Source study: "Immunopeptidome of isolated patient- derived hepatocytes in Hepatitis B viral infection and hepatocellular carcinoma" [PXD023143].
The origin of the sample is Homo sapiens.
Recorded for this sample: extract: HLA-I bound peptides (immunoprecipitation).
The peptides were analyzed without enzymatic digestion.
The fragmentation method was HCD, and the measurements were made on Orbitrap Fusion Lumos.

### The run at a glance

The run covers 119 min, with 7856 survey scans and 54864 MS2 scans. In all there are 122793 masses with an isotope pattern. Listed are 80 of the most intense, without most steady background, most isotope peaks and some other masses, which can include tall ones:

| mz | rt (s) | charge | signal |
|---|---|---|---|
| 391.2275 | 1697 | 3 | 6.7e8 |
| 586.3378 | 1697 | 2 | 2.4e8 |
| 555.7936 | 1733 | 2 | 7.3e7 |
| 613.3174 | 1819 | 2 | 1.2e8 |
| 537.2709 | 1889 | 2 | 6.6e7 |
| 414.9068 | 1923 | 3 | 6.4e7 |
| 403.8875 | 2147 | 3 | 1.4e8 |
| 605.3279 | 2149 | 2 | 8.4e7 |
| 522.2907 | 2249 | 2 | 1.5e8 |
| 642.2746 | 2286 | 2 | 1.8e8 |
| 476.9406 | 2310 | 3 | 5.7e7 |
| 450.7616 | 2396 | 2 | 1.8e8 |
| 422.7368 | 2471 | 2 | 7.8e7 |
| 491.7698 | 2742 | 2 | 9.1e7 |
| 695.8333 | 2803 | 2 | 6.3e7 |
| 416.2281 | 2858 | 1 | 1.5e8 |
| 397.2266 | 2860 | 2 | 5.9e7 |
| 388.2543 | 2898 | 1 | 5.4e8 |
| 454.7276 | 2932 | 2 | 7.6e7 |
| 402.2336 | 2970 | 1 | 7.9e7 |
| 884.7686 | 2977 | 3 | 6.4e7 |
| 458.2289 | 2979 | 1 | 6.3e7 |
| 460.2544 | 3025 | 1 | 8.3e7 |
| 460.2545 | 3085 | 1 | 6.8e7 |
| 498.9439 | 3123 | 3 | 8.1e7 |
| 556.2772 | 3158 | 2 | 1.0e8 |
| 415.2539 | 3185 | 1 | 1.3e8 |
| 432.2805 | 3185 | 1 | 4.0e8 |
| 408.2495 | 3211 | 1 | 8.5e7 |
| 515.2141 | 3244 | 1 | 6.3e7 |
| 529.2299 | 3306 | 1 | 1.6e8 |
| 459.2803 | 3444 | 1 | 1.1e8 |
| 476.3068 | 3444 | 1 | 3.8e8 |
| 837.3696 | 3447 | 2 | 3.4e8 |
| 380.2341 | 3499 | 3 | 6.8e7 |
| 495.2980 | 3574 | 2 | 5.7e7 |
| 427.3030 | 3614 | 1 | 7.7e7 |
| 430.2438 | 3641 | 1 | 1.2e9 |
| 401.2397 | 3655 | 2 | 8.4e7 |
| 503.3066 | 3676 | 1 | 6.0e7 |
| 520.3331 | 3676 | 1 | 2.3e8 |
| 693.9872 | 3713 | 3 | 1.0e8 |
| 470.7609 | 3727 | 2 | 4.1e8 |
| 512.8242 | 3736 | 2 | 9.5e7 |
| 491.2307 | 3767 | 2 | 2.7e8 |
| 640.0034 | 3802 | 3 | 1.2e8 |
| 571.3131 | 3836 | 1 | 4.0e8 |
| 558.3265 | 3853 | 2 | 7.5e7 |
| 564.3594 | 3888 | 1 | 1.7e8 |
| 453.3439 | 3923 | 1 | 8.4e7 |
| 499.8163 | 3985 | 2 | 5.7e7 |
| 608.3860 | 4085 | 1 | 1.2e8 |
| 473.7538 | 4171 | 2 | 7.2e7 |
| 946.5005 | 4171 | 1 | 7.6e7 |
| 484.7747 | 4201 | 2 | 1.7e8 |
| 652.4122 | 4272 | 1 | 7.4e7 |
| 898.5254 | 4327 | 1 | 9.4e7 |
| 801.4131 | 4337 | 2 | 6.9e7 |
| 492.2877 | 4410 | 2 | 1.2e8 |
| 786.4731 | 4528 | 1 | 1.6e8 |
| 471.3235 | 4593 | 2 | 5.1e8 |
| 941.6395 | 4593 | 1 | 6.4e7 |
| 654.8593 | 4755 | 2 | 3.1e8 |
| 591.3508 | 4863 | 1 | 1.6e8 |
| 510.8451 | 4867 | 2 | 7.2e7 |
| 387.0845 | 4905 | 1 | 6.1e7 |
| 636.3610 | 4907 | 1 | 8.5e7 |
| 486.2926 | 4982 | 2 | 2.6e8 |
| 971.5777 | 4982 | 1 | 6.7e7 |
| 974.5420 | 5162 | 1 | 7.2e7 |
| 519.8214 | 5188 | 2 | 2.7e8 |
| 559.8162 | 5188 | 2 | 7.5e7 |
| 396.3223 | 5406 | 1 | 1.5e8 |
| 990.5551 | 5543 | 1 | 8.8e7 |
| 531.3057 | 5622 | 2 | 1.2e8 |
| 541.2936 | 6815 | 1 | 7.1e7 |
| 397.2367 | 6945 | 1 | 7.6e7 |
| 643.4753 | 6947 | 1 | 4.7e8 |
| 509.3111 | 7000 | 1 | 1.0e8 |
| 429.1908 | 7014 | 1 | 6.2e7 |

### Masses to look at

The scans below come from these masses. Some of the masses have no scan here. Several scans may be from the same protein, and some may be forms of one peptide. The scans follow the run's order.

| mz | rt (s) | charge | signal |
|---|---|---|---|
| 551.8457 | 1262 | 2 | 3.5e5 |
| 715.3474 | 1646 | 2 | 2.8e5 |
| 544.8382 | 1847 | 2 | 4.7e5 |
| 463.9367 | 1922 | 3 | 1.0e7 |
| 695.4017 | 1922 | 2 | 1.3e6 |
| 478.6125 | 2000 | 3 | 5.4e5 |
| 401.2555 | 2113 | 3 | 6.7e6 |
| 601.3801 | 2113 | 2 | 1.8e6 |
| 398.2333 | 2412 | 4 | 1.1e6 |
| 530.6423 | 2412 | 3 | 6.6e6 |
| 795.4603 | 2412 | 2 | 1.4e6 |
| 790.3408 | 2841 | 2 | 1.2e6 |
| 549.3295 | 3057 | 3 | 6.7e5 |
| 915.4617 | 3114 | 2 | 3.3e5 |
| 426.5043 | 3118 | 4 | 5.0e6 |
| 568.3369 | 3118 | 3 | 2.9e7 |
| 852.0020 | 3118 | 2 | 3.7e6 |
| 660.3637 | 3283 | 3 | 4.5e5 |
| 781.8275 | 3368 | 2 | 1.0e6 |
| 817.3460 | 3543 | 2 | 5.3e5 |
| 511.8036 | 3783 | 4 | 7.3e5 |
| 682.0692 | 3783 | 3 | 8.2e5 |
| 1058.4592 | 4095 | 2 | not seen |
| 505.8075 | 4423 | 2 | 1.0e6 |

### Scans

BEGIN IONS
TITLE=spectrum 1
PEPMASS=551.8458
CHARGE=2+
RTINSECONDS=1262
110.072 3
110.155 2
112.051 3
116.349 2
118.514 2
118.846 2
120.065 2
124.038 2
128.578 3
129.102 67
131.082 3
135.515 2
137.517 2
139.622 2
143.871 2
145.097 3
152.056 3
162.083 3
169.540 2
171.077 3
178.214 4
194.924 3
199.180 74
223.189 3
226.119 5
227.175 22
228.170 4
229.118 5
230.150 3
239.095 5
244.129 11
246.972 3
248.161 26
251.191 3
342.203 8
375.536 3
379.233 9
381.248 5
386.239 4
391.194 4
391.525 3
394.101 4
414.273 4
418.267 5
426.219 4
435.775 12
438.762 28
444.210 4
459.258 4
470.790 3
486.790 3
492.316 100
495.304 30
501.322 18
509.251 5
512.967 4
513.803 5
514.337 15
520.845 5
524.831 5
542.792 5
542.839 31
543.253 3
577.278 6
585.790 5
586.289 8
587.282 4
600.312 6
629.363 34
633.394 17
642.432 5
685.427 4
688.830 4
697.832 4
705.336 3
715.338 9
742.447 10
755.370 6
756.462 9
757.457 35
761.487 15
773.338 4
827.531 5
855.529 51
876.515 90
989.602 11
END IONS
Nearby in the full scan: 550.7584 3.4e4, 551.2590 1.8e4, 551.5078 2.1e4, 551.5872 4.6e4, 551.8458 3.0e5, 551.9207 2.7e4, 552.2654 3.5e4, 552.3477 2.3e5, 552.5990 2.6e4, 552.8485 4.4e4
Fragment ions: {"120.065": "y1", "199.180": "a2", "227.175": "b2", "228.170": "int(VK)", "229.118": "int(ID)", "230.150": "y2-H2O", "244.129": "int(DK)", "248.161": "y2", "342.203": "b3", "381.248": "y7^2+", "386.239": "int(SKAV)", "418.267": "y4", "438.762": "y8^2+", "459.258": "int(DKSK)", "486.790": "y9-NH3^2+", "492.316": "b9^2+", "495.304": "y9^2+", "542.839": "p-H2O^2+", "633.394": "y6", "685.427": "b6", "756.462": "b7", "761.487": "y7", "827.531": "a8", "855.529": "b8", "876.515": "y8", "989.602": "y9"}
Possible sequences:
- IIDKSKAVKT	99%

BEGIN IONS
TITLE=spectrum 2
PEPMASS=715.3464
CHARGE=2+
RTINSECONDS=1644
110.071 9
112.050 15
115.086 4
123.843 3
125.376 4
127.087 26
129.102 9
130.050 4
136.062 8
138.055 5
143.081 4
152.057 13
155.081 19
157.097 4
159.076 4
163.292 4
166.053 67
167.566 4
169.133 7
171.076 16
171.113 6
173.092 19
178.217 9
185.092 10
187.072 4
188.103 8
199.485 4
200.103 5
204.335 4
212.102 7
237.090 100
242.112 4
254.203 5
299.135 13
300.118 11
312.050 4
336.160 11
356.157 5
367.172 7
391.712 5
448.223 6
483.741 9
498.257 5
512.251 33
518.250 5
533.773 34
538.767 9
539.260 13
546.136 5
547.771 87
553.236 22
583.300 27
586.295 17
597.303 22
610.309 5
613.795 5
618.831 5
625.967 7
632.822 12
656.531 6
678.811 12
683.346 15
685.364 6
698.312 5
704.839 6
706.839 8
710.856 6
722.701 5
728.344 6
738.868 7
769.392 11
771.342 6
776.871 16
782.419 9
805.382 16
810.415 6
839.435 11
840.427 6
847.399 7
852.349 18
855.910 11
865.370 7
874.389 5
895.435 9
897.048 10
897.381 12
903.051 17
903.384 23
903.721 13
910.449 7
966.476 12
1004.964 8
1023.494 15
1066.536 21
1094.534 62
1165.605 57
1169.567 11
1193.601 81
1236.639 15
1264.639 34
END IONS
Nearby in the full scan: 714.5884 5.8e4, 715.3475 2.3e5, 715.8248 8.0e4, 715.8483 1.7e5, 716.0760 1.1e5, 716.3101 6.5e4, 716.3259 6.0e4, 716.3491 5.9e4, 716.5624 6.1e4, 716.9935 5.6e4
Fragment ions: {"157.097": "a2", "159.076": "int(TG)", "166.053": "y1", "171.113": "int(AV)", "173.092": "y2-CH4SO", "185.092": "b2", "200.103": "int(AGA)", "237.090": "y2", "242.112": "b3", "336.160": "y3", "356.157": "b4", "448.223": "b10^2+", "483.741": "b11^2+", "512.251": "b12^2+", "538.767": "b13-H2O^2+", "539.260": "b13-NH3^2+", "547.771": "b13^2+", "583.300": "b6", "597.303": "b14^2+", "632.822": "b15^2+", "683.346": "p-CH4SO^2+", "706.839": "p-NH3^2+", "847.399": "y10", "895.435": "b10", "966.476": "b11", "1023.494": "b12", "1066.536": "a13", "1094.534": "b13", "1165.605": "a14", "1193.601": "b14", "1236.639": "a15", "1264.639": "b15"}
Possible sequences:
- PSGNARPTGGAGAVAM(+15.99)	99%

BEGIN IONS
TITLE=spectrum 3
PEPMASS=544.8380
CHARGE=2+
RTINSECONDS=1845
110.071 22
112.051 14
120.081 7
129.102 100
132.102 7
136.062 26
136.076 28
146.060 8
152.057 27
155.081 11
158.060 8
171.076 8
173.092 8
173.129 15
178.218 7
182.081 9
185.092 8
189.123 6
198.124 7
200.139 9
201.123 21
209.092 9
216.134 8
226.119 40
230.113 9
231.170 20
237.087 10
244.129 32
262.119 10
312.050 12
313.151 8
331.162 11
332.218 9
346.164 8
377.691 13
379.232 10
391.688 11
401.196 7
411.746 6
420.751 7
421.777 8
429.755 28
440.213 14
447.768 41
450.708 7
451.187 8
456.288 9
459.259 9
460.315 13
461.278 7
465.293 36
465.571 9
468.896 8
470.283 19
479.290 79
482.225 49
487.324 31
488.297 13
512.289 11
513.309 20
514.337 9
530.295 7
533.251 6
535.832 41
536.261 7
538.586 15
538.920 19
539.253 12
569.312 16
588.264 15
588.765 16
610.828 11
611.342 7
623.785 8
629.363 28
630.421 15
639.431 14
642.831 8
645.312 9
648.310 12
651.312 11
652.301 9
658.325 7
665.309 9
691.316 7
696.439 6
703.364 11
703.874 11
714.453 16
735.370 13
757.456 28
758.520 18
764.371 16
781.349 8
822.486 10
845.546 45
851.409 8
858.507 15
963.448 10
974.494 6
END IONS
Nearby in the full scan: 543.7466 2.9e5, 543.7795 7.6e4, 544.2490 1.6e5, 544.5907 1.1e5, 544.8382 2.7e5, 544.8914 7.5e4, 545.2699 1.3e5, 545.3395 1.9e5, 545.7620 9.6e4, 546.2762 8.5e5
Fragment ions: {"132.102": "y1", "216.134": "a2", "226.119": "b2-H2O", "231.170": "y2", "244.129": "b2", "313.151": "b3-H2O", "331.162": "b3", "332.218": "y3", "379.232": "b7^2+", "420.751": "b8-H2O^2+", "429.755": "b8^2+", "459.259": "b4", "460.315": "y4", "470.283": "b9-H2O^2+", "479.290": "b9^2+", "487.324": "y9^2+", "512.289": "b5-H2O", "530.295": "b5", "535.832": "p-H2O^2+", "629.363": "b6", "630.421": "y6", "757.456": "b7", "758.520": "y7", "845.546": "y8", "858.507": "b8"}
Possible sequences:
- DKSKAVKTVL	99%

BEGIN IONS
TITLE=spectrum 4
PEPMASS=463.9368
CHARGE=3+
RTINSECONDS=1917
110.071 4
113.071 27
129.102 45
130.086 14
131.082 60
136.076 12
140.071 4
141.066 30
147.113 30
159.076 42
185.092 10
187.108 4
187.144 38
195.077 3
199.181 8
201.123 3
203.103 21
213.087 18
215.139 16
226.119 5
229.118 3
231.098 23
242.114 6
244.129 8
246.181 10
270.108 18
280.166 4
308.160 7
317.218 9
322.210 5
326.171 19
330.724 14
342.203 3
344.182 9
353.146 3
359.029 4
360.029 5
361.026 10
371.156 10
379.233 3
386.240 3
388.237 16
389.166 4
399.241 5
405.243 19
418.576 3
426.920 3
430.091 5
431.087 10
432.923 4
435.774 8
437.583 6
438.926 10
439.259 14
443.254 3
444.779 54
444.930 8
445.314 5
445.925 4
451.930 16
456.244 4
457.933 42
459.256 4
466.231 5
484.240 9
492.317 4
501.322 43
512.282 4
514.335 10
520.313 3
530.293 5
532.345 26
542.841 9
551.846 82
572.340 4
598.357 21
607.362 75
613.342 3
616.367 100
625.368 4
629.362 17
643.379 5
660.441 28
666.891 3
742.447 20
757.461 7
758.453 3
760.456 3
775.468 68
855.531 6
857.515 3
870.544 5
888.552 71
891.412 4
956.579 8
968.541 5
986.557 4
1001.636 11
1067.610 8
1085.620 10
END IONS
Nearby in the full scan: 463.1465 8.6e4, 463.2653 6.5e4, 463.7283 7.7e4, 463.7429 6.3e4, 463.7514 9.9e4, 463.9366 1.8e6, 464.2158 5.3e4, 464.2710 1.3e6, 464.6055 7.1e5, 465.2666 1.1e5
Fragment ions: {"129.102": "y1-H2O", "130.086": "y1-NH3", "131.082": "a2", "141.066": "b2-H2O", "147.113": "y1", "159.076": "b2", "187.144": "int(TI-CO)", "201.123": "int(ID-CO)", "203.103": "int(TE-CO)", "213.087": "int(TE-H2O)", "215.139": "int(TI)", "229.118": "int(ID)", "231.098": "int(TE)", "244.129": "int(DK)", "246.181": "y2", "270.108": "b3-H2O", "317.218": "y3", "322.210": "y6-NH3^2+", "326.171": "int(ETI-H2O)", "330.724": "y6^2+", "342.203": "int(IID)", "344.182": "int(ETI)", "371.156": "b4-H2O", "379.233": "y7-H2O^2+", "386.240": "int(SKAV)", "388.237": "y7^2+", "389.166": "b4", "435.774": "y8-H2O^2+", "443.254": "int(TIID)", "444.779": "y8^2+", "444.930": "y12^3+", "445.314": "y4", "457.933": "p-H2O^3+", "459.256": "int(DKSK)", "484.240": "b5-H2O", "492.317": "y9-H2O^2+", "501.322": "y9^2+", "514.335": "y5-H2O", "532.345": "y5", "542.841": "y10-H2O^2+", "551.846": "y10^2+", "607.362": "y11-H2O^2+", "613.342": "b12-H2O^2+", "616.367": "y11^2+", "660.441": "y6", "666.891": "y12^2+", "757.461": "y7-H2O", "775.468": "y7", "870.544": "y8-H2O", "888.552": "y8", "1001.636": "y9"}
Possible sequences:
- GTETIIDKSKAVK	99%

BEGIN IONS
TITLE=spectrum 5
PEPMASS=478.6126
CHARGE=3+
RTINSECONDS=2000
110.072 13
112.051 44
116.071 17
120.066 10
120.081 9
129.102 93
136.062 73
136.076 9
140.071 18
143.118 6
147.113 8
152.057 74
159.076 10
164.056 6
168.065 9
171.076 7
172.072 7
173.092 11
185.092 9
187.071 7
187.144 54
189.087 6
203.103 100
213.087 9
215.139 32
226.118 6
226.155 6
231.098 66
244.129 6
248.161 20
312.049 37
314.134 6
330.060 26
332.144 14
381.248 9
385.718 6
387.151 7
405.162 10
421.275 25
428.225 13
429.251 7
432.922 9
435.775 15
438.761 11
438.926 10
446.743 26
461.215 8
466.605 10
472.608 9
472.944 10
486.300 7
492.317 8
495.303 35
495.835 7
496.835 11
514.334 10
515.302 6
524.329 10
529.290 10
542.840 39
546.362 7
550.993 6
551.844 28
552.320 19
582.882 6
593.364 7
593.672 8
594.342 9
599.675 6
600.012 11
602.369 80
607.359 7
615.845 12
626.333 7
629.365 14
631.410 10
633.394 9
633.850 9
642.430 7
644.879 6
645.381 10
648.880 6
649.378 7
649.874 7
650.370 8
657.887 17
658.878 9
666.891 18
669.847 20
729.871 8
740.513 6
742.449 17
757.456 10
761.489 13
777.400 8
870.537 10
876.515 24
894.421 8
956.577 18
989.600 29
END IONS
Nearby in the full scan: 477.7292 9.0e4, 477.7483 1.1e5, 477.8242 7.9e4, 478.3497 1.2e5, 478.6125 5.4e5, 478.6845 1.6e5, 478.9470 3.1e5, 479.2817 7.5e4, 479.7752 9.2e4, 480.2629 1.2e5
Against scan 1, the neutral mass is about 331.14 Da heavier. Shared peaks include that scan's y2, y6, y7, y7^2+, y8, y8^2+, y9 and y9^2+. Shifted by that mass, divided by the ion's charge: that scan's b9^2+ to 657.887 (b12^2+ here).
Fragment ions: {"116.071": "y2-NH3^2+", "120.066": "y1", "203.103": "a2", "213.087": "b2-H2O", "231.098": "b2", "248.161": "y2", "314.134": "b3-H2O", "332.144": "b3", "381.248": "y7^2+", "438.761": "y8^2+", "472.608": "p-H2O^3+", "472.944": "p-H2O^3+ iso1", "486.300": "y9-H2O^2+", "495.303": "y9^2+", "542.840": "y10-H2O^2+", "546.362": "y5", "551.844": "y10^2+", "593.364": "y11-H2O^2+", "602.369": "y11^2+", "633.394": "y6", "648.880": "b12-H2O^2+", "649.378": "b12-NH3^2+", "649.874": "b12-NH3^2+ iso1", "650.370": "b12-NH3^2+ iso2", "657.887": "b12^2+", "666.891": "y12^2+", "761.489": "y7", "876.515": "y8", "989.600": "y9"}
Possible sequences:
- TETIIDKSKAVKT	99%

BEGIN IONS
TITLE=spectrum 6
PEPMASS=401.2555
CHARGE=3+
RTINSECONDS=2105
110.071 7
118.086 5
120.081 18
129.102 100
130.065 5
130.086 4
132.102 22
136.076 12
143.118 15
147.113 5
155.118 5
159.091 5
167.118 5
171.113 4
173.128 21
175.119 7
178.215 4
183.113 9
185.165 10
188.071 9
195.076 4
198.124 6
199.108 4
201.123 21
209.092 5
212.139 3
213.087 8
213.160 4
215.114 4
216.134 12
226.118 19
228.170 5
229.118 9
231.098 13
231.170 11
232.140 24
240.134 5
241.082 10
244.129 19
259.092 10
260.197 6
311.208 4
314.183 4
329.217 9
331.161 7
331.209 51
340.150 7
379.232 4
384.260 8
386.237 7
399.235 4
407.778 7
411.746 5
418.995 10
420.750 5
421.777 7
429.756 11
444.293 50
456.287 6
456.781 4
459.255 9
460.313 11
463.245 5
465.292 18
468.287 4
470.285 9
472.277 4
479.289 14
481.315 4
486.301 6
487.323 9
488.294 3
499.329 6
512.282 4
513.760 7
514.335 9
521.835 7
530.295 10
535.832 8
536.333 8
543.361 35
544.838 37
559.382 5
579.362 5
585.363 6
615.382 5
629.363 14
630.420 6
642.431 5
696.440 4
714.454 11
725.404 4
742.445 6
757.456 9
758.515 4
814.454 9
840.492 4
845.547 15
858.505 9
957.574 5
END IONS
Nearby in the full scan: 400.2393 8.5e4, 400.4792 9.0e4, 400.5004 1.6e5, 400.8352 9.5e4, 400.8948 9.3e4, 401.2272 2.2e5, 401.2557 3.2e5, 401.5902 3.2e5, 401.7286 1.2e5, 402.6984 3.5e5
Against scan 3, the neutral mass is about 113.08 Da heavier. Shared peaks include scan 3's y1, y2, y4, y6, y7, y8 and y9^2+. Shifted by that mass, divided by the ion's charge: scan 3's b6 to 742.445 (b7 here), b8^2+ to 486.301 (b9^2+ here), b9^2+ to 535.832 (b10^2+ here).
Fragment ions: {"132.102": "y1", "201.123": "a2", "213.160": "y2-H2O", "229.118": "b2", "231.170": "y2", "329.217": "a3", "460.313": "y4", "486.301": "b9^2+", "487.323": "y9^2+", "535.832": "b10^2+", "536.333": "b10^2+ iso1", "544.838": "y10^2+", "559.382": "y5", "630.420": "y6", "714.454": "a7", "742.445": "b7", "758.515": "y7", "845.547": "y8"}
Possible sequences:
- IDKSKAVKTVL	99%

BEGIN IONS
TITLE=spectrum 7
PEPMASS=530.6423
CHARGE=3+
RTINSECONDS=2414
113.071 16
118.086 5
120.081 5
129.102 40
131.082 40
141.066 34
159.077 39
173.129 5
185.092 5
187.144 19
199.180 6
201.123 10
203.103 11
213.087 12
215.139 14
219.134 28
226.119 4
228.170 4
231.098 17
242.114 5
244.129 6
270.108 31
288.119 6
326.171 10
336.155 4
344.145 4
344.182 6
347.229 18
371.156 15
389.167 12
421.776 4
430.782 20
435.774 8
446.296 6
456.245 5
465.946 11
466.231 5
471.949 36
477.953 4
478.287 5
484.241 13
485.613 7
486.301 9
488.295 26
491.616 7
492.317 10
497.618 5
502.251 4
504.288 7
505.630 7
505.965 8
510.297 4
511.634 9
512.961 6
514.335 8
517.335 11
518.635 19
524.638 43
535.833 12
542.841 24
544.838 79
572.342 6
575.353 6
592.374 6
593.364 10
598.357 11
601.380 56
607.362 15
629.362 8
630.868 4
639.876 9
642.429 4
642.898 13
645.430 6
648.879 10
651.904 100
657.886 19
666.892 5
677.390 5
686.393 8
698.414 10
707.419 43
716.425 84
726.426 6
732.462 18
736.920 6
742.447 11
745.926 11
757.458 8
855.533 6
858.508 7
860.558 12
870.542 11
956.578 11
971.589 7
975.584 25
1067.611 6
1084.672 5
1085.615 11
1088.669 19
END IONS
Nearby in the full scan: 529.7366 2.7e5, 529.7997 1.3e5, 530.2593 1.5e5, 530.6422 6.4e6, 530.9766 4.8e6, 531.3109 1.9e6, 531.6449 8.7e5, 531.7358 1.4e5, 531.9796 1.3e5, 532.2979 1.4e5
Compared with scan 4, the neutral mass is about 200.12 Da heavier. Shared peaks include that scan's b2 and b4. Moved by the same mass: that scan's y1 to 347.229 (y3 here), y2 to 446.296 (y4 here), y3 to 517.335 (y5 here), y4 to 645.430 (y6 here), y5 to 732.462 (y7 here).
Fragment ions: {"118.086": "y1", "131.082": "a2", "141.066": "b2-H2O", "159.077": "b2", "201.123": "y2-H2O", "203.103": "int(TE-CO)", "213.087": "int(TE-H2O)", "215.139": "y4-NH3^2+", "219.134": "y2", "228.170": "int(VK)", "231.098": "int(TE)", "244.129": "int(DK)", "270.108": "b3-H2O", "288.119": "b3", "326.171": "int(ETI-H2O)", "344.182": "int(ETI)", "347.229": "y3", "371.156": "b4-H2O", "389.167": "b4", "421.776": "y8-H2O^2+", "430.782": "y8^2+", "446.296": "y4", "477.953": "y13^3+", "478.287": "y13^3+ iso1", "484.241": "b5-H2O", "488.295": "y9^2+", "502.251": "b5", "511.634": "y14^3+", "517.335": "y5", "524.638": "p-H2O^3+", "535.833": "y10-H2O^2+", "544.838": "y10^2+", "592.374": "y11-H2O^2+", "601.380": "y11^2+", "642.898": "y12-H2O^2+", "645.430": "y6", "651.904": "y12^2+", "677.390": "b13-H2O^2+", "686.393": "b13^2+", "707.419": "y13-H2O^2+", "716.425": "y13^2+", "732.462": "y7", "736.920": "b14^2+", "860.558": "y8", "975.584": "y9", "1088.669": "y10"}
Possible sequences:
- GTETIIDKSKAVKTV	99%

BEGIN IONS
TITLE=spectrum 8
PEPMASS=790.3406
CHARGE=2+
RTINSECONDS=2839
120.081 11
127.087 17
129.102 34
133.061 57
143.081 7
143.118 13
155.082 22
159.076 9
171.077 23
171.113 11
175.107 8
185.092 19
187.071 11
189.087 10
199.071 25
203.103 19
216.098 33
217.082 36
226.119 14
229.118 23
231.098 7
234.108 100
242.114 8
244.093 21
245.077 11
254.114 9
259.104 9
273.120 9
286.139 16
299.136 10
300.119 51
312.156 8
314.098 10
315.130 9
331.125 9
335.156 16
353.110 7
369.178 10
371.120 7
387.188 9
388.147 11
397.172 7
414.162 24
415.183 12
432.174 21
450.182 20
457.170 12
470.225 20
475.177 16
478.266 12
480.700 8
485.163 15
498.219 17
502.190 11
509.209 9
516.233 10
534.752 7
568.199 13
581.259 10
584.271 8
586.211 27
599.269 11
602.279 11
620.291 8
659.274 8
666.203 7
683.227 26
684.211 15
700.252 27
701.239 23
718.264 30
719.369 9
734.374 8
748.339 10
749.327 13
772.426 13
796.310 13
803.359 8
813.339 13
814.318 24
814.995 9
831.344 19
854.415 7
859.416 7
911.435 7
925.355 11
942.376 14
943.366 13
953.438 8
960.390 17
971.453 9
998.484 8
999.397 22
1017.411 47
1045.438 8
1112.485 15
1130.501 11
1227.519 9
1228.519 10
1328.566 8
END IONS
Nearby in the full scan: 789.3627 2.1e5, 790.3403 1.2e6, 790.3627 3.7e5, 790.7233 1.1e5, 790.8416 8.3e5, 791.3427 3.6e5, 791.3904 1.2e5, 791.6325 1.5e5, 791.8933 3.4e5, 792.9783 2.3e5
Fragment ions: {"133.061": "y1", "143.118": "int(GI-CO)", "159.076": "int(EG-CO)", "171.113": "int(GI)", "175.107": "int(TT-CO)", "185.092": "int(TT-H2O)", "187.071": "int(EG)", "203.103": "int(TT)", "216.098": "a2", "217.082": "y2-NH3", "229.118": "int(DI)", "234.108": "y2", "244.093": "b2", "259.104": "int(SGN)", "273.120": "int(GNT)", "286.139": "int(GID)", "314.098": "b3-NH3", "331.125": "b3", "335.156": "y3", "371.120": "b4-NH3", "387.188": "int(GIDT)", "388.147": "b4", "415.183": "int(DIEG)", "432.174": "y4-H2O", "450.182": "y4", "485.163": "b5-NH3", "502.190": "b5", "586.211": "b6-NH3", "602.279": "y6-H2O", "620.291": "y6", "700.252": "b7-H2O", "701.239": "b7-NH3", "718.264": "b7", "749.327": "y7", "813.339": "b8-H2O", "814.318": "b8-NH3", "831.344": "b8", "942.376": "b9-H2O", "943.366": "b9-NH3", "960.390": "b9", "999.397": "b10-H2O", "1017.411": "b10", "1112.485": "b11-H2O", "1130.501": "b11", "1227.519": "b12-H2O", "1228.519": "b12-H2O iso1", "1328.566": "b13-H2O"}
Possible sequences:
- QDSGNTDIEGIDTTN	99%

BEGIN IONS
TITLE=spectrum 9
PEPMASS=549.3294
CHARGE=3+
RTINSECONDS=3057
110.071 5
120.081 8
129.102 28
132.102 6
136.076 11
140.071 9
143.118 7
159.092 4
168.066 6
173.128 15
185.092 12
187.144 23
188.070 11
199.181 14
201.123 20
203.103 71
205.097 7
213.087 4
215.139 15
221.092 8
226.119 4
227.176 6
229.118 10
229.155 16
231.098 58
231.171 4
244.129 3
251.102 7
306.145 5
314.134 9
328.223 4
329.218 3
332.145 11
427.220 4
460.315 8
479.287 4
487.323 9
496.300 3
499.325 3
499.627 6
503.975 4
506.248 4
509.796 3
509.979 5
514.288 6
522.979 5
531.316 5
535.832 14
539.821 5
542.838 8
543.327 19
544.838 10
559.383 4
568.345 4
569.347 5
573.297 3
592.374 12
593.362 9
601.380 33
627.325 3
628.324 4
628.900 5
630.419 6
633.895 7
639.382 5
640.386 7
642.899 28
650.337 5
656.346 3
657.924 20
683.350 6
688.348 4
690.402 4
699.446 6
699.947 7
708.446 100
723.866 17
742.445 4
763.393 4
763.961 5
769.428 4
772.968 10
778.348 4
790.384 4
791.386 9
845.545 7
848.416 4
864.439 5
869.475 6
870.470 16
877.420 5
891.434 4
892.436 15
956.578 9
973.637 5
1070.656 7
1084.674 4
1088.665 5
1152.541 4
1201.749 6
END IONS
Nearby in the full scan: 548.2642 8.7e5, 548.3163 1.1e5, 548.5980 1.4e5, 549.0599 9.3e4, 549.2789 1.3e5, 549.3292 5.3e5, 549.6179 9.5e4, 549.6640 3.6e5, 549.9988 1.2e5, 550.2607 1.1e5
Relative to scan 5, the neutral mass is about 212.15 Da heavier. Shared peaks include that scan's b2 and b3. Moved by the same mass, divided by the ion's charge: scan 5's y2 to 460.315 (y4 here), y6 to 845.545 (y8 here), y7 to 973.637 (y9 here), y7^2+ to 487.323 (y9^2+ here), y8 to 1088.665 (y10 here).
Fragment ions: {"132.102": "y1", "173.128": "int(TV-CO)", "187.144": "int(TI-CO)", "199.181": "int(II-CO)", "201.123": "int(TV)", "203.103": "a2", "213.087": "b2-H2O", "215.139": "int(TI)", "227.176": "int(II)", "229.118": "int(ID)", "231.098": "b2", "231.171": "y2", "244.129": "int(DK)", "314.134": "b3-H2O", "328.223": "int(TII)", "329.218": "int(VKT)", "332.145": "b3", "427.220": "b4-H2O", "460.315": "y4", "487.323": "y9^2+", "535.832": "y10-H2O^2+", "543.327": "p-H2O^3+", "544.838": "y10^2+", "559.383": "y5", "592.374": "y11-H2O^2+", "601.380": "y11^2+", "630.419": "y6", "657.924": "y12^2+", "699.446": "y13-H2O^2+", "699.947": "y13-H2O^2+ iso1", "708.446": "y13^2+", "763.961": "y14-H2O^2+", "772.968": "y14^2+", "845.545": "y8", "973.637": "y9", "1070.656": "y10-H2O", "1088.665": "y10", "1201.749": "y11"}
Possible sequences:
- TETIIDKSKAVKTVL	99%

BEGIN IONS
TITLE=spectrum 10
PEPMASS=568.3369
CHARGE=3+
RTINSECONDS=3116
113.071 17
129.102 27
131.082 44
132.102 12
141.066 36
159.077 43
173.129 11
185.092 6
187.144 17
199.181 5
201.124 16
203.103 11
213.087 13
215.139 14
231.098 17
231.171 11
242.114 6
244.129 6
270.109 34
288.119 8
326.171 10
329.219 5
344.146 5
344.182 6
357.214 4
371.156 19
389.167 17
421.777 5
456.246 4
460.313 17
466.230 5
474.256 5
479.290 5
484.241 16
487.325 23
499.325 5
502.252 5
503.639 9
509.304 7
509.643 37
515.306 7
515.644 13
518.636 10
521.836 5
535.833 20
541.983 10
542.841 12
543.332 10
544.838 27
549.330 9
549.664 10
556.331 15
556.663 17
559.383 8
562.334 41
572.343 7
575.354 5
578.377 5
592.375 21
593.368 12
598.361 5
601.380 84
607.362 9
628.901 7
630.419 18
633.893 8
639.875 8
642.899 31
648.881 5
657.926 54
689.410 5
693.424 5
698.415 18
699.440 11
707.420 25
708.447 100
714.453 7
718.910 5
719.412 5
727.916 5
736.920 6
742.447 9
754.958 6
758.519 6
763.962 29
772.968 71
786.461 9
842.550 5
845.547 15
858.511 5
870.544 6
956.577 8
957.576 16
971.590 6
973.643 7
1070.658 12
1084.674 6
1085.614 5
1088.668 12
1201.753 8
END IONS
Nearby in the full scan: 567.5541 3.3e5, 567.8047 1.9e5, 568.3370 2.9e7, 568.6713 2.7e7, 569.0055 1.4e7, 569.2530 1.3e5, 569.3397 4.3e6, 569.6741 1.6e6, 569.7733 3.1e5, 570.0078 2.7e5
Compared with scan 9, this peptide measures about 57.02 Da heavier. Recurring here: that scan's y9^2+, y10, y10^2+, y11, y11^2+, y12^2+, y13^2+ and y14^2+. Shifted by that mass: scan 9's b2 to 288.119 (b3 here), b3 to 389.167 (b4 here).
Fragment ions: {"131.082": "a2", "132.102": "y1", "141.066": "b2-H2O", "159.077": "b2", "173.129": "int(TV-CO)", "187.144": "int(TI-CO)", "201.124": "int(TV)", "203.103": "int(TE-CO)", "213.087": "int(TE-H2O)", "215.139": "int(TI)", "231.098": "int(TE)", "231.171": "y2", "244.129": "int(DK)", "270.109": "b3-H2O", "288.119": "b3", "326.171": "int(ETI-H2O)", "329.219": "int(VKT)", "344.182": "int(ETI)", "357.214": "int(IDK)", "371.156": "b4-H2O", "389.167": "b4", "460.313": "y4", "474.256": "a5", "484.241": "b5-H2O", "487.325": "y9^2+", "502.252": "b5", "515.644": "y14^3+", "535.833": "y10-H2O^2+", "544.838": "y10^2+", "549.330": "y15^3+", "549.664": "y15^3+ iso1", "559.383": "y5", "562.334": "p-H2O^3+", "592.375": "y11-H2O^2+", "601.380": "y11^2+", "630.419": "y6", "657.926": "y12^2+", "699.440": "y13-H2O^2+", "708.447": "y13^2+", "727.916": "b14-H2O^2+", "736.920": "b14^2+", "758.519": "y7", "763.962": "y14-H2O^2+", "772.968": "y14^2+", "786.461": "b15^2+", "845.547": "y8", "973.643": "y9", "1070.658": "y10-H2O", "1088.668": "y10", "1201.753": "y11"}
Possible sequences:
- GTETIIDKSKAVKTVL	99%

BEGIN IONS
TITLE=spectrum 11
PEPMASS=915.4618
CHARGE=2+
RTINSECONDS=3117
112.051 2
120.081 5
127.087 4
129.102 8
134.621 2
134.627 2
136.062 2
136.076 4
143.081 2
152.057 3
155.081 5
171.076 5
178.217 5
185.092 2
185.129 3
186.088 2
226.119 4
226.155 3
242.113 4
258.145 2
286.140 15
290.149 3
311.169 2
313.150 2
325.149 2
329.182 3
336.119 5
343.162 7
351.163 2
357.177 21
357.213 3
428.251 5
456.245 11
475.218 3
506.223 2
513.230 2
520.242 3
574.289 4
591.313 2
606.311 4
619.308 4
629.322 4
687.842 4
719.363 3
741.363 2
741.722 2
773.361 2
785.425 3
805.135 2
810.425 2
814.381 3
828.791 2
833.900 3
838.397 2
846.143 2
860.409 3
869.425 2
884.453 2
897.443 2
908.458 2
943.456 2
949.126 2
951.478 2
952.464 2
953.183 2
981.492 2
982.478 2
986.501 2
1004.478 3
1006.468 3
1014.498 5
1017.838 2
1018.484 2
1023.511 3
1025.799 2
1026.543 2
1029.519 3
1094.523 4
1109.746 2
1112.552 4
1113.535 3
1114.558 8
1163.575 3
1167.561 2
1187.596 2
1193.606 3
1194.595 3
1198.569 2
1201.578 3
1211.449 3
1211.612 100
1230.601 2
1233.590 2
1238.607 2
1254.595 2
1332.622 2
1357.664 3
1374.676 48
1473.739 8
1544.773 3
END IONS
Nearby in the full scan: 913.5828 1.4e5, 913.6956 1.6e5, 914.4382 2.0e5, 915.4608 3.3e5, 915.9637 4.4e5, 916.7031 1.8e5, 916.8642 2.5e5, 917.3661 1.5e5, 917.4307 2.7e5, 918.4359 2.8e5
Fragment ions: {"136.076": "Y immonium", "185.092": "int(PS)", "185.129": "int(IA)", "186.088": "int(NA)", "242.113": "int(PSG)", "258.145": "a3", "286.140": "b3", "313.150": "int(PTGG)", "329.182": "a4", "357.177": "b4", "428.251": "a5", "456.245": "b5", "591.313": "a6", "606.311": "y14^2+", "619.308": "b6", "629.322": "y8", "687.842": "y15^2+", "785.425": "y9", "860.409": "b9", "1114.558": "y13", "1193.606": "y14-H2O", "1194.595": "y14-NH3", "1211.612": "y14", "1374.676": "y15", "1473.739": "y16", "1544.773": "y17"}
Possible sequences:
- GDIAVYPSGNARPTGGAGAV	90%

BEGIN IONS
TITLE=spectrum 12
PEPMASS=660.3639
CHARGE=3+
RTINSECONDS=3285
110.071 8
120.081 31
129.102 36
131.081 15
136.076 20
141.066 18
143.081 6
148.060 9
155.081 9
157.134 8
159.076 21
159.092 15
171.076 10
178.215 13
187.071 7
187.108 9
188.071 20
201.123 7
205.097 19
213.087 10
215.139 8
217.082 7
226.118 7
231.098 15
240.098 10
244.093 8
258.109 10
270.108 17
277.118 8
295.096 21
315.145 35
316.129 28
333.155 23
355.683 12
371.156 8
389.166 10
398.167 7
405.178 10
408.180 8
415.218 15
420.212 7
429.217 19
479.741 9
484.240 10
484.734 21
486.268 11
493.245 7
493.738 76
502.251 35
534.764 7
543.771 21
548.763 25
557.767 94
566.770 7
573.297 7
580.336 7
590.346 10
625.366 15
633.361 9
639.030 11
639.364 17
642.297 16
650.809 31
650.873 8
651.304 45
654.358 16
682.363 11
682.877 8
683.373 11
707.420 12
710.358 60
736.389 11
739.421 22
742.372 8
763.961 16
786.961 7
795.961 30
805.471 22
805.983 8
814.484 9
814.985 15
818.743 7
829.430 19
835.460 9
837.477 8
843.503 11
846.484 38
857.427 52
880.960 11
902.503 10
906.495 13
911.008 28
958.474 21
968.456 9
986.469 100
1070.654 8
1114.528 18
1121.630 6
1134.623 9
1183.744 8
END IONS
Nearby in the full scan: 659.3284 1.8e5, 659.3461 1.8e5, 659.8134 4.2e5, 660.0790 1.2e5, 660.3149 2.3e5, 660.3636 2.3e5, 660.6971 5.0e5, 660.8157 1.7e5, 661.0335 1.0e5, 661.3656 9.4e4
Against scan 10, this peptide measures about 276.08 Da heavier. Recurring here: that scan's b2, b4 and b5. Shifted by that mass: scan 10's y1 to 408.180 (y3 here), y4 to 736.389 (y6 here), y5 to 835.460 (y7 here), y6 to 906.495 (y8 here), y8 to 1121.630 (y10 here).
Fragment ions: {"131.081": "a2", "141.066": "b2-H2O", "148.060": "y1", "159.076": "b2", "231.098": "y2-CH4SO", "270.108": "b3-H2O", "295.096": "y2", "371.156": "b4-H2O", "389.166": "b4", "408.180": "y3", "484.240": "b5-H2O", "502.251": "b5", "625.366": "y11^2+", "639.030": "p-CH4SO^3+", "639.364": "p-CH4SO^3+ iso1", "650.873": "y12-CH4SO^2+", "654.358": "p-H2O^3+", "682.877": "y12^2+", "683.373": "y12^2+ iso1", "707.420": "y13-CH4SO^2+", "736.389": "y6", "739.421": "y13^2+", "763.961": "y14-CH4SO^2+", "786.961": "y14-H2O^2+", "795.961": "y14^2+", "814.484": "y15-CH4SO^2+", "814.985": "y15-CH4SO^2+ iso1", "835.460": "y7", "837.477": "y15-H2O^2+", "846.484": "y15^2+", "906.495": "y8", "911.008": "y16^2+", "1121.630": "y10"}
Possible sequences:
- GTETIIDKSKAVKTVLM(+15.99)E	99%

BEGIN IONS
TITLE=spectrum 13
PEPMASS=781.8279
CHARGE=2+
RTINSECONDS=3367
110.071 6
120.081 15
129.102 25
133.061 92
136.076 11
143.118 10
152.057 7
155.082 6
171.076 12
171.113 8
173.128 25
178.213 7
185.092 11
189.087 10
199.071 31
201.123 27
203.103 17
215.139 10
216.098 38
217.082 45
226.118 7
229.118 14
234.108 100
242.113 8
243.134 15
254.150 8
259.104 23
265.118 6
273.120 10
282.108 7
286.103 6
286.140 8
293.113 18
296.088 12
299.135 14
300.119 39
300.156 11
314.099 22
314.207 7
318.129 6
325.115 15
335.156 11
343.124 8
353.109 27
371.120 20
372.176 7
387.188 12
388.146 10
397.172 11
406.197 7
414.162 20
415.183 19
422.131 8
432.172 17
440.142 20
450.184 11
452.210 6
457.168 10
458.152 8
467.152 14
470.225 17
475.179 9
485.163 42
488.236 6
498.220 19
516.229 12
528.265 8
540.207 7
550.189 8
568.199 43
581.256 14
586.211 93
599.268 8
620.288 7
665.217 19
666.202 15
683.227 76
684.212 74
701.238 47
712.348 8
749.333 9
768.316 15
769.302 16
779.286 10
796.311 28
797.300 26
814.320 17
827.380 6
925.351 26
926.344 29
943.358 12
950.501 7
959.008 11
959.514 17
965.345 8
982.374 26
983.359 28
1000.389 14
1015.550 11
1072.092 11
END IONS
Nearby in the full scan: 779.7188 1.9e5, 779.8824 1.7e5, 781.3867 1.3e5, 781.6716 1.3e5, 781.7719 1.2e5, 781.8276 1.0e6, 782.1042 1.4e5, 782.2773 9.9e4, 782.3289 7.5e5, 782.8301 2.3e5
Compared with scan 8, this peptide measures about 17.03 Da lighter. Recurring here: scan 8's y1, y2, y3, y4, y6 and y7. Shifted by that mass: that scan's b3 to 314.099, b4 to 371.120, b5 to 485.163, b7 to 701.238, b8 to 814.320.
Fragment ions: {"133.061": "y1", "143.118": "int(GI-CO)", "171.113": "int(GI)", "185.092": "int(TT-H2O)", "199.071": "a2", "201.123": "int(DI-CO)", "203.103": "int(TT)", "215.139": "int(IE-CO)", "216.098": "y2-H2O", "217.082": "y2-NH3", "229.118": "int(DI)", "234.108": "y2", "243.134": "int(IE)", "259.104": "int(SGN)", "273.120": "int(GNT)", "286.103": "a3", "286.140": "int(GID)", "296.088": "b3-H2O", "300.156": "int(IEG)", "314.099": "b3", "318.129": "y3-NH3", "335.156": "y3", "343.124": "a4", "353.109": "b4-H2O", "371.120": "b4", "387.188": "int(GIDT)", "388.146": "int(GNTD)", "415.183": "int(DIEG)", "432.172": "y4-H2O", "450.184": "y4", "457.168": "a5", "467.152": "b5-H2O", "485.163": "b5", "568.199": "b6-H2O", "586.211": "b6", "620.288": "y6", "683.227": "b7-H2O", "684.212": "b7-NH3", "701.238": "b7", "749.333": "y7", "796.311": "b8-H2O", "797.300": "b8-NH3", "814.320": "b8", "925.351": "b9-H2O", "926.344": "b9-NH3", "943.358": "b9", "982.374": "b10-H2O", "983.359": "b10-NH3", "1000.389": "b10"}
Possible sequences:
- (-17.03)-QDSGNTDIEGIDTTN	99%

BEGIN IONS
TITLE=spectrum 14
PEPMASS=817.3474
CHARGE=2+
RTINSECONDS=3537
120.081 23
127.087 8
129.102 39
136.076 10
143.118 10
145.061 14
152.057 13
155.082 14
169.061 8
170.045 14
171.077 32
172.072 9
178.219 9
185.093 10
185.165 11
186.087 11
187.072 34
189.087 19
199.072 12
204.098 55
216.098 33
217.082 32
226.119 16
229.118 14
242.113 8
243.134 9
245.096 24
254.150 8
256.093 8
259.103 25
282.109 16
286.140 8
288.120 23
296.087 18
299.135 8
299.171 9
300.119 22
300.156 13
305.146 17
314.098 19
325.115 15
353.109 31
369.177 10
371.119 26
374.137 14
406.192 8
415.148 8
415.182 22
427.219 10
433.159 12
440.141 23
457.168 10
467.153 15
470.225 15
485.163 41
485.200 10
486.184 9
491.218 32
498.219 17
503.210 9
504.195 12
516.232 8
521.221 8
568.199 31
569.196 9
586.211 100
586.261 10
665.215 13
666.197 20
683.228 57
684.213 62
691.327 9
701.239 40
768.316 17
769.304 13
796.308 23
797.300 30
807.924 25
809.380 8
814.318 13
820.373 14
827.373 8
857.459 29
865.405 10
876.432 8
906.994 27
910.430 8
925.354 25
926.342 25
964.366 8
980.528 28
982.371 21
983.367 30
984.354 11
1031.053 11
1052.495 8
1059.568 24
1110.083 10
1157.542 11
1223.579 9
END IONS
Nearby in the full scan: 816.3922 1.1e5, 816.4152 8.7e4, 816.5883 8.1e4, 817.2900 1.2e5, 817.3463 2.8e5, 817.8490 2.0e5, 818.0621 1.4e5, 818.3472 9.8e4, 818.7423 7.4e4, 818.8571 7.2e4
Compared with scan 13, this peptide measures about 71.04 Da heavier. Recurring here: that scan's b3, b4, b5, b6, b7 and b8. Moved by the same mass: that scan's y1 to 204.098 (y2 here), y2 to 305.146 (y3 here), y3 to 406.192 (y4 here), y4 to 521.221 (y5 here), y6 to 691.327 (y7 here).
Fragment ions: {"145.061": "int(SG)", "172.072": "int(GN)", "186.087": "y2-H2O", "187.072": "y2-NH3", "189.087": "int(TD-CO)", "199.072": "a2", "204.098": "y2", "216.098": "int(NT)", "217.082": "int(TD)", "229.118": "int(DI)", "243.134": "int(IE)", "259.103": "int(SGN)", "286.140": "int(GID)", "288.120": "y3-NH3", "296.087": "b3-H2O", "300.156": "int(IEG)", "305.146": "y3", "314.098": "b3", "353.109": "b4-H2O", "371.119": "b4", "406.192": "y4", "415.182": "int(DIEG)", "457.168": "a5", "467.153": "b5-H2O", "485.163": "b5", "503.210": "y5-H2O", "504.195": "y5-NH3", "521.221": "y5", "568.199": "b6-H2O", "586.211": "b6", "683.228": "b7-H2O", "684.213": "b7-NH3", "691.327": "y7", "701.239": "b7", "796.308": "b8-H2O", "797.300": "b8-NH3", "814.318": "b8", "820.373": "y8", "925.354": "b9-H2O", "926.342": "b9-NH3", "982.371": "b10-H2O", "983.367": "b10-NH3"}
Possible sequences:
- (-17.03)-QDSGNTDIEGIDTTNA	99%

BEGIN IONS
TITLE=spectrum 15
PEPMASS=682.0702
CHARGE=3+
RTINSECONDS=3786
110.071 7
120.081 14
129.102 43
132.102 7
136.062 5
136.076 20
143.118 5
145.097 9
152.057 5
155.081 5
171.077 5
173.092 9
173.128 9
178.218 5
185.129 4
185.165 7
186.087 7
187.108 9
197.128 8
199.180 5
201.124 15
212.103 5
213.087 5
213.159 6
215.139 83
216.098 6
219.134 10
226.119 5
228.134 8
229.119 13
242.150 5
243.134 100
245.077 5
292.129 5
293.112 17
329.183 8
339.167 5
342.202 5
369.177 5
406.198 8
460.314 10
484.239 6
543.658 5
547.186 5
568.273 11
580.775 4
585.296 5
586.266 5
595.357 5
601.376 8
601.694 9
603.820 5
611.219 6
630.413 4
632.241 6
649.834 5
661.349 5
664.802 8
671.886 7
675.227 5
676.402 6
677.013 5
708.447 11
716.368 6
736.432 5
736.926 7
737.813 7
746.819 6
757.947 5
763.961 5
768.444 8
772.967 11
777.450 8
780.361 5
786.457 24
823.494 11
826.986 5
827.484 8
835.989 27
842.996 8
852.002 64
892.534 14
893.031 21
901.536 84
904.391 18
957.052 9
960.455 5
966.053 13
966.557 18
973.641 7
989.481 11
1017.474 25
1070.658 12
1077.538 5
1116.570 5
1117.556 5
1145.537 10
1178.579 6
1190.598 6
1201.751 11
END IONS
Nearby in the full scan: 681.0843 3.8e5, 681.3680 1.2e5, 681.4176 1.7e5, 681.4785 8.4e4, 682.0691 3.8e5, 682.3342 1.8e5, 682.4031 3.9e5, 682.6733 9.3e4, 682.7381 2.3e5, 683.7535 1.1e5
Against scan 10, the neutral mass is about 341.20 Da heavier. The peaks in common include scan 10's y1, y4, y6, y9, y11, y11^2+, y13^2+ and y14^2+. Moved by the same mass, divided by the ion's charge: scan 10's b15^2+ to 957.052 (b18^2+ here).
Fragment ions: {"132.102": "y1", "173.128": "int(TV-CO)", "201.124": "int(TV)", "213.159": "y2-H2O", "215.139": "a2", "229.119": "int(EV)", "243.134": "b2", "342.202": "b3", "460.314": "y4", "601.376": "y11^2+", "630.413": "y6", "708.447": "y13^2+", "763.961": "y14-H2O^2+", "772.967": "y14^2+", "823.494": "y15^2+", "842.996": "y16-H2O^2+", "852.002": "y16^2+", "892.534": "y17-H2O^2+", "893.031": "y17-H2O^2+ iso1", "901.536": "y17^2+", "957.052": "b18^2+", "966.053": "y18^2+", "966.557": "y18^2+ iso1", "973.641": "y9", "1070.658": "y10-H2O", "1201.751": "y11"}
Possible sequences:
- LEVGTETIIDKSKAVKTVL	99%

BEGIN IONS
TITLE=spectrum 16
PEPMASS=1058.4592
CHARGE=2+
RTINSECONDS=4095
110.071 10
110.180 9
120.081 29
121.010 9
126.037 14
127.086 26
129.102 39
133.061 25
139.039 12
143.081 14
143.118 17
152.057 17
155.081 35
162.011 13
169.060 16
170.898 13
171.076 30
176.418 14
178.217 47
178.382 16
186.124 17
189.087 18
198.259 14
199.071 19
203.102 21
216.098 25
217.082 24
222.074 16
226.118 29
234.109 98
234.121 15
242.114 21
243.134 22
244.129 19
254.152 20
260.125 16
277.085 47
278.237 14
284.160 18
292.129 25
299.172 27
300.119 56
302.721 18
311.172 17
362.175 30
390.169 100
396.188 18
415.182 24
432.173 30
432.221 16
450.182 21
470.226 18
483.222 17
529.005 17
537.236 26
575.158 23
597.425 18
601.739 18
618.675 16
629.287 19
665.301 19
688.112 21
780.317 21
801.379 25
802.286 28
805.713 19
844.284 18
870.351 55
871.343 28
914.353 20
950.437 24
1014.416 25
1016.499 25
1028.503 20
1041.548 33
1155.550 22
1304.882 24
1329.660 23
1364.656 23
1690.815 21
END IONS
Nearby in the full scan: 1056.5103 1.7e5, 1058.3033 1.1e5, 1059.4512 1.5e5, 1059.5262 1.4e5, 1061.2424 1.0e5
Compared with scan 8, this peptide measures about 536.24 Da heavier. The peaks in common include that scan's y1, y2 and y4. Moved by the same mass: that scan's b2 to 780.317 (b6 here).
Fragment ions: {"120.081": "F immonium", "133.061": "y1", "216.098": "y2-H2O", "217.082": "y2-NH3", "234.109": "y2", "277.085": "b2", "362.175": "a3", "390.169": "b3", "415.182": "int(DIEG)", "432.173": "y4-H2O", "450.182": "y4", "537.236": "b4", "665.301": "b5", "780.317": "b6"}
Possible sequences:
- M(+15.99)ELFQDSGNTDIEGIDTTN	90%

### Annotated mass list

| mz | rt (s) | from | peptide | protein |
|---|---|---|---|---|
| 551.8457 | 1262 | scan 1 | IIDKSKAVKT | HMGCS2 |
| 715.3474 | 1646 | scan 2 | PSGNARPTGGAGAVAM(+15.99) | HMGCS2 |
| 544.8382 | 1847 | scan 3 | DKSKAVKTVL | HMGCS2 |
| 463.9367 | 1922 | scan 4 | GTETIIDKSKAVK | HMGCS2 |
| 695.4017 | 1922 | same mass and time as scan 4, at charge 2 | GTETIIDKSKAVK | HMGCS2 |
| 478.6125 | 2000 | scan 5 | TETIIDKSKAVKT | HMGCS2 |
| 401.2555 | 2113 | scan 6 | IDKSKAVKTVL | HMGCS2 |
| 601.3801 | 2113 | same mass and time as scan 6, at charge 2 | IDKSKAVKTVL | HMGCS2 |
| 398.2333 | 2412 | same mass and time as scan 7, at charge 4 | GTETIIDKSKAVKTV | HMGCS2 |
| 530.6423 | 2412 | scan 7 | GTETIIDKSKAVKTV | HMGCS2 |
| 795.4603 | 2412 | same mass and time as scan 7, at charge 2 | GTETIIDKSKAVKTV | HMGCS2 |
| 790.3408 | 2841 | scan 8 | QDSGNTDIEGIDTTN | HMGCS2 |
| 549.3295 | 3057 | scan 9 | TETIIDKSKAVKTVL | HMGCS2 |
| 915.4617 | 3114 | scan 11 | GDIAVYPSGNARPTGGAGAV | HMGCS2 |
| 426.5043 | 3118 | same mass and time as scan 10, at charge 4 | GTETIIDKSKAVKTVL | HMGCS2 |
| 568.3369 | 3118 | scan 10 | GTETIIDKSKAVKTVL | HMGCS2 |
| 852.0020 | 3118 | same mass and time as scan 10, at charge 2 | GTETIIDKSKAVKTVL | HMGCS2 |
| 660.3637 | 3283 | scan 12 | GTETIIDKSKAVKTVLM(+15.99)E | HMGCS2 |
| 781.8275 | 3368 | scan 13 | (-17.03)-QDSGNTDIEGIDTTN | HMGCS2 |
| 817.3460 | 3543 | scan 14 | (-17.03)-QDSGNTDIEGIDTTNA | HMGCS2 |
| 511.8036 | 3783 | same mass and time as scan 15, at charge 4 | LEVGTETIIDKSKAVKTVL | HMGCS2 |
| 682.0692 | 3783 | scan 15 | LEVGTETIIDKSKAVKTVL | HMGCS2 |
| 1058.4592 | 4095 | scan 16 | M(+15.99)ELFQDSGNTDIEGIDTTN | HMGCS2 |
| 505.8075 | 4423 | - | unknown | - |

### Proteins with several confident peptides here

- Scans 1, 2, 3, 4, 5, 6, 7, 8, 9, 10, 11, 12, 13, 14, 15 and 16: 15 peptides of Hydroxymethylglutaryl-CoA synthase, mitochondrial (HMGCS2, P54868). These scans cover residues 127-165 and 195-216 of its 508 residues.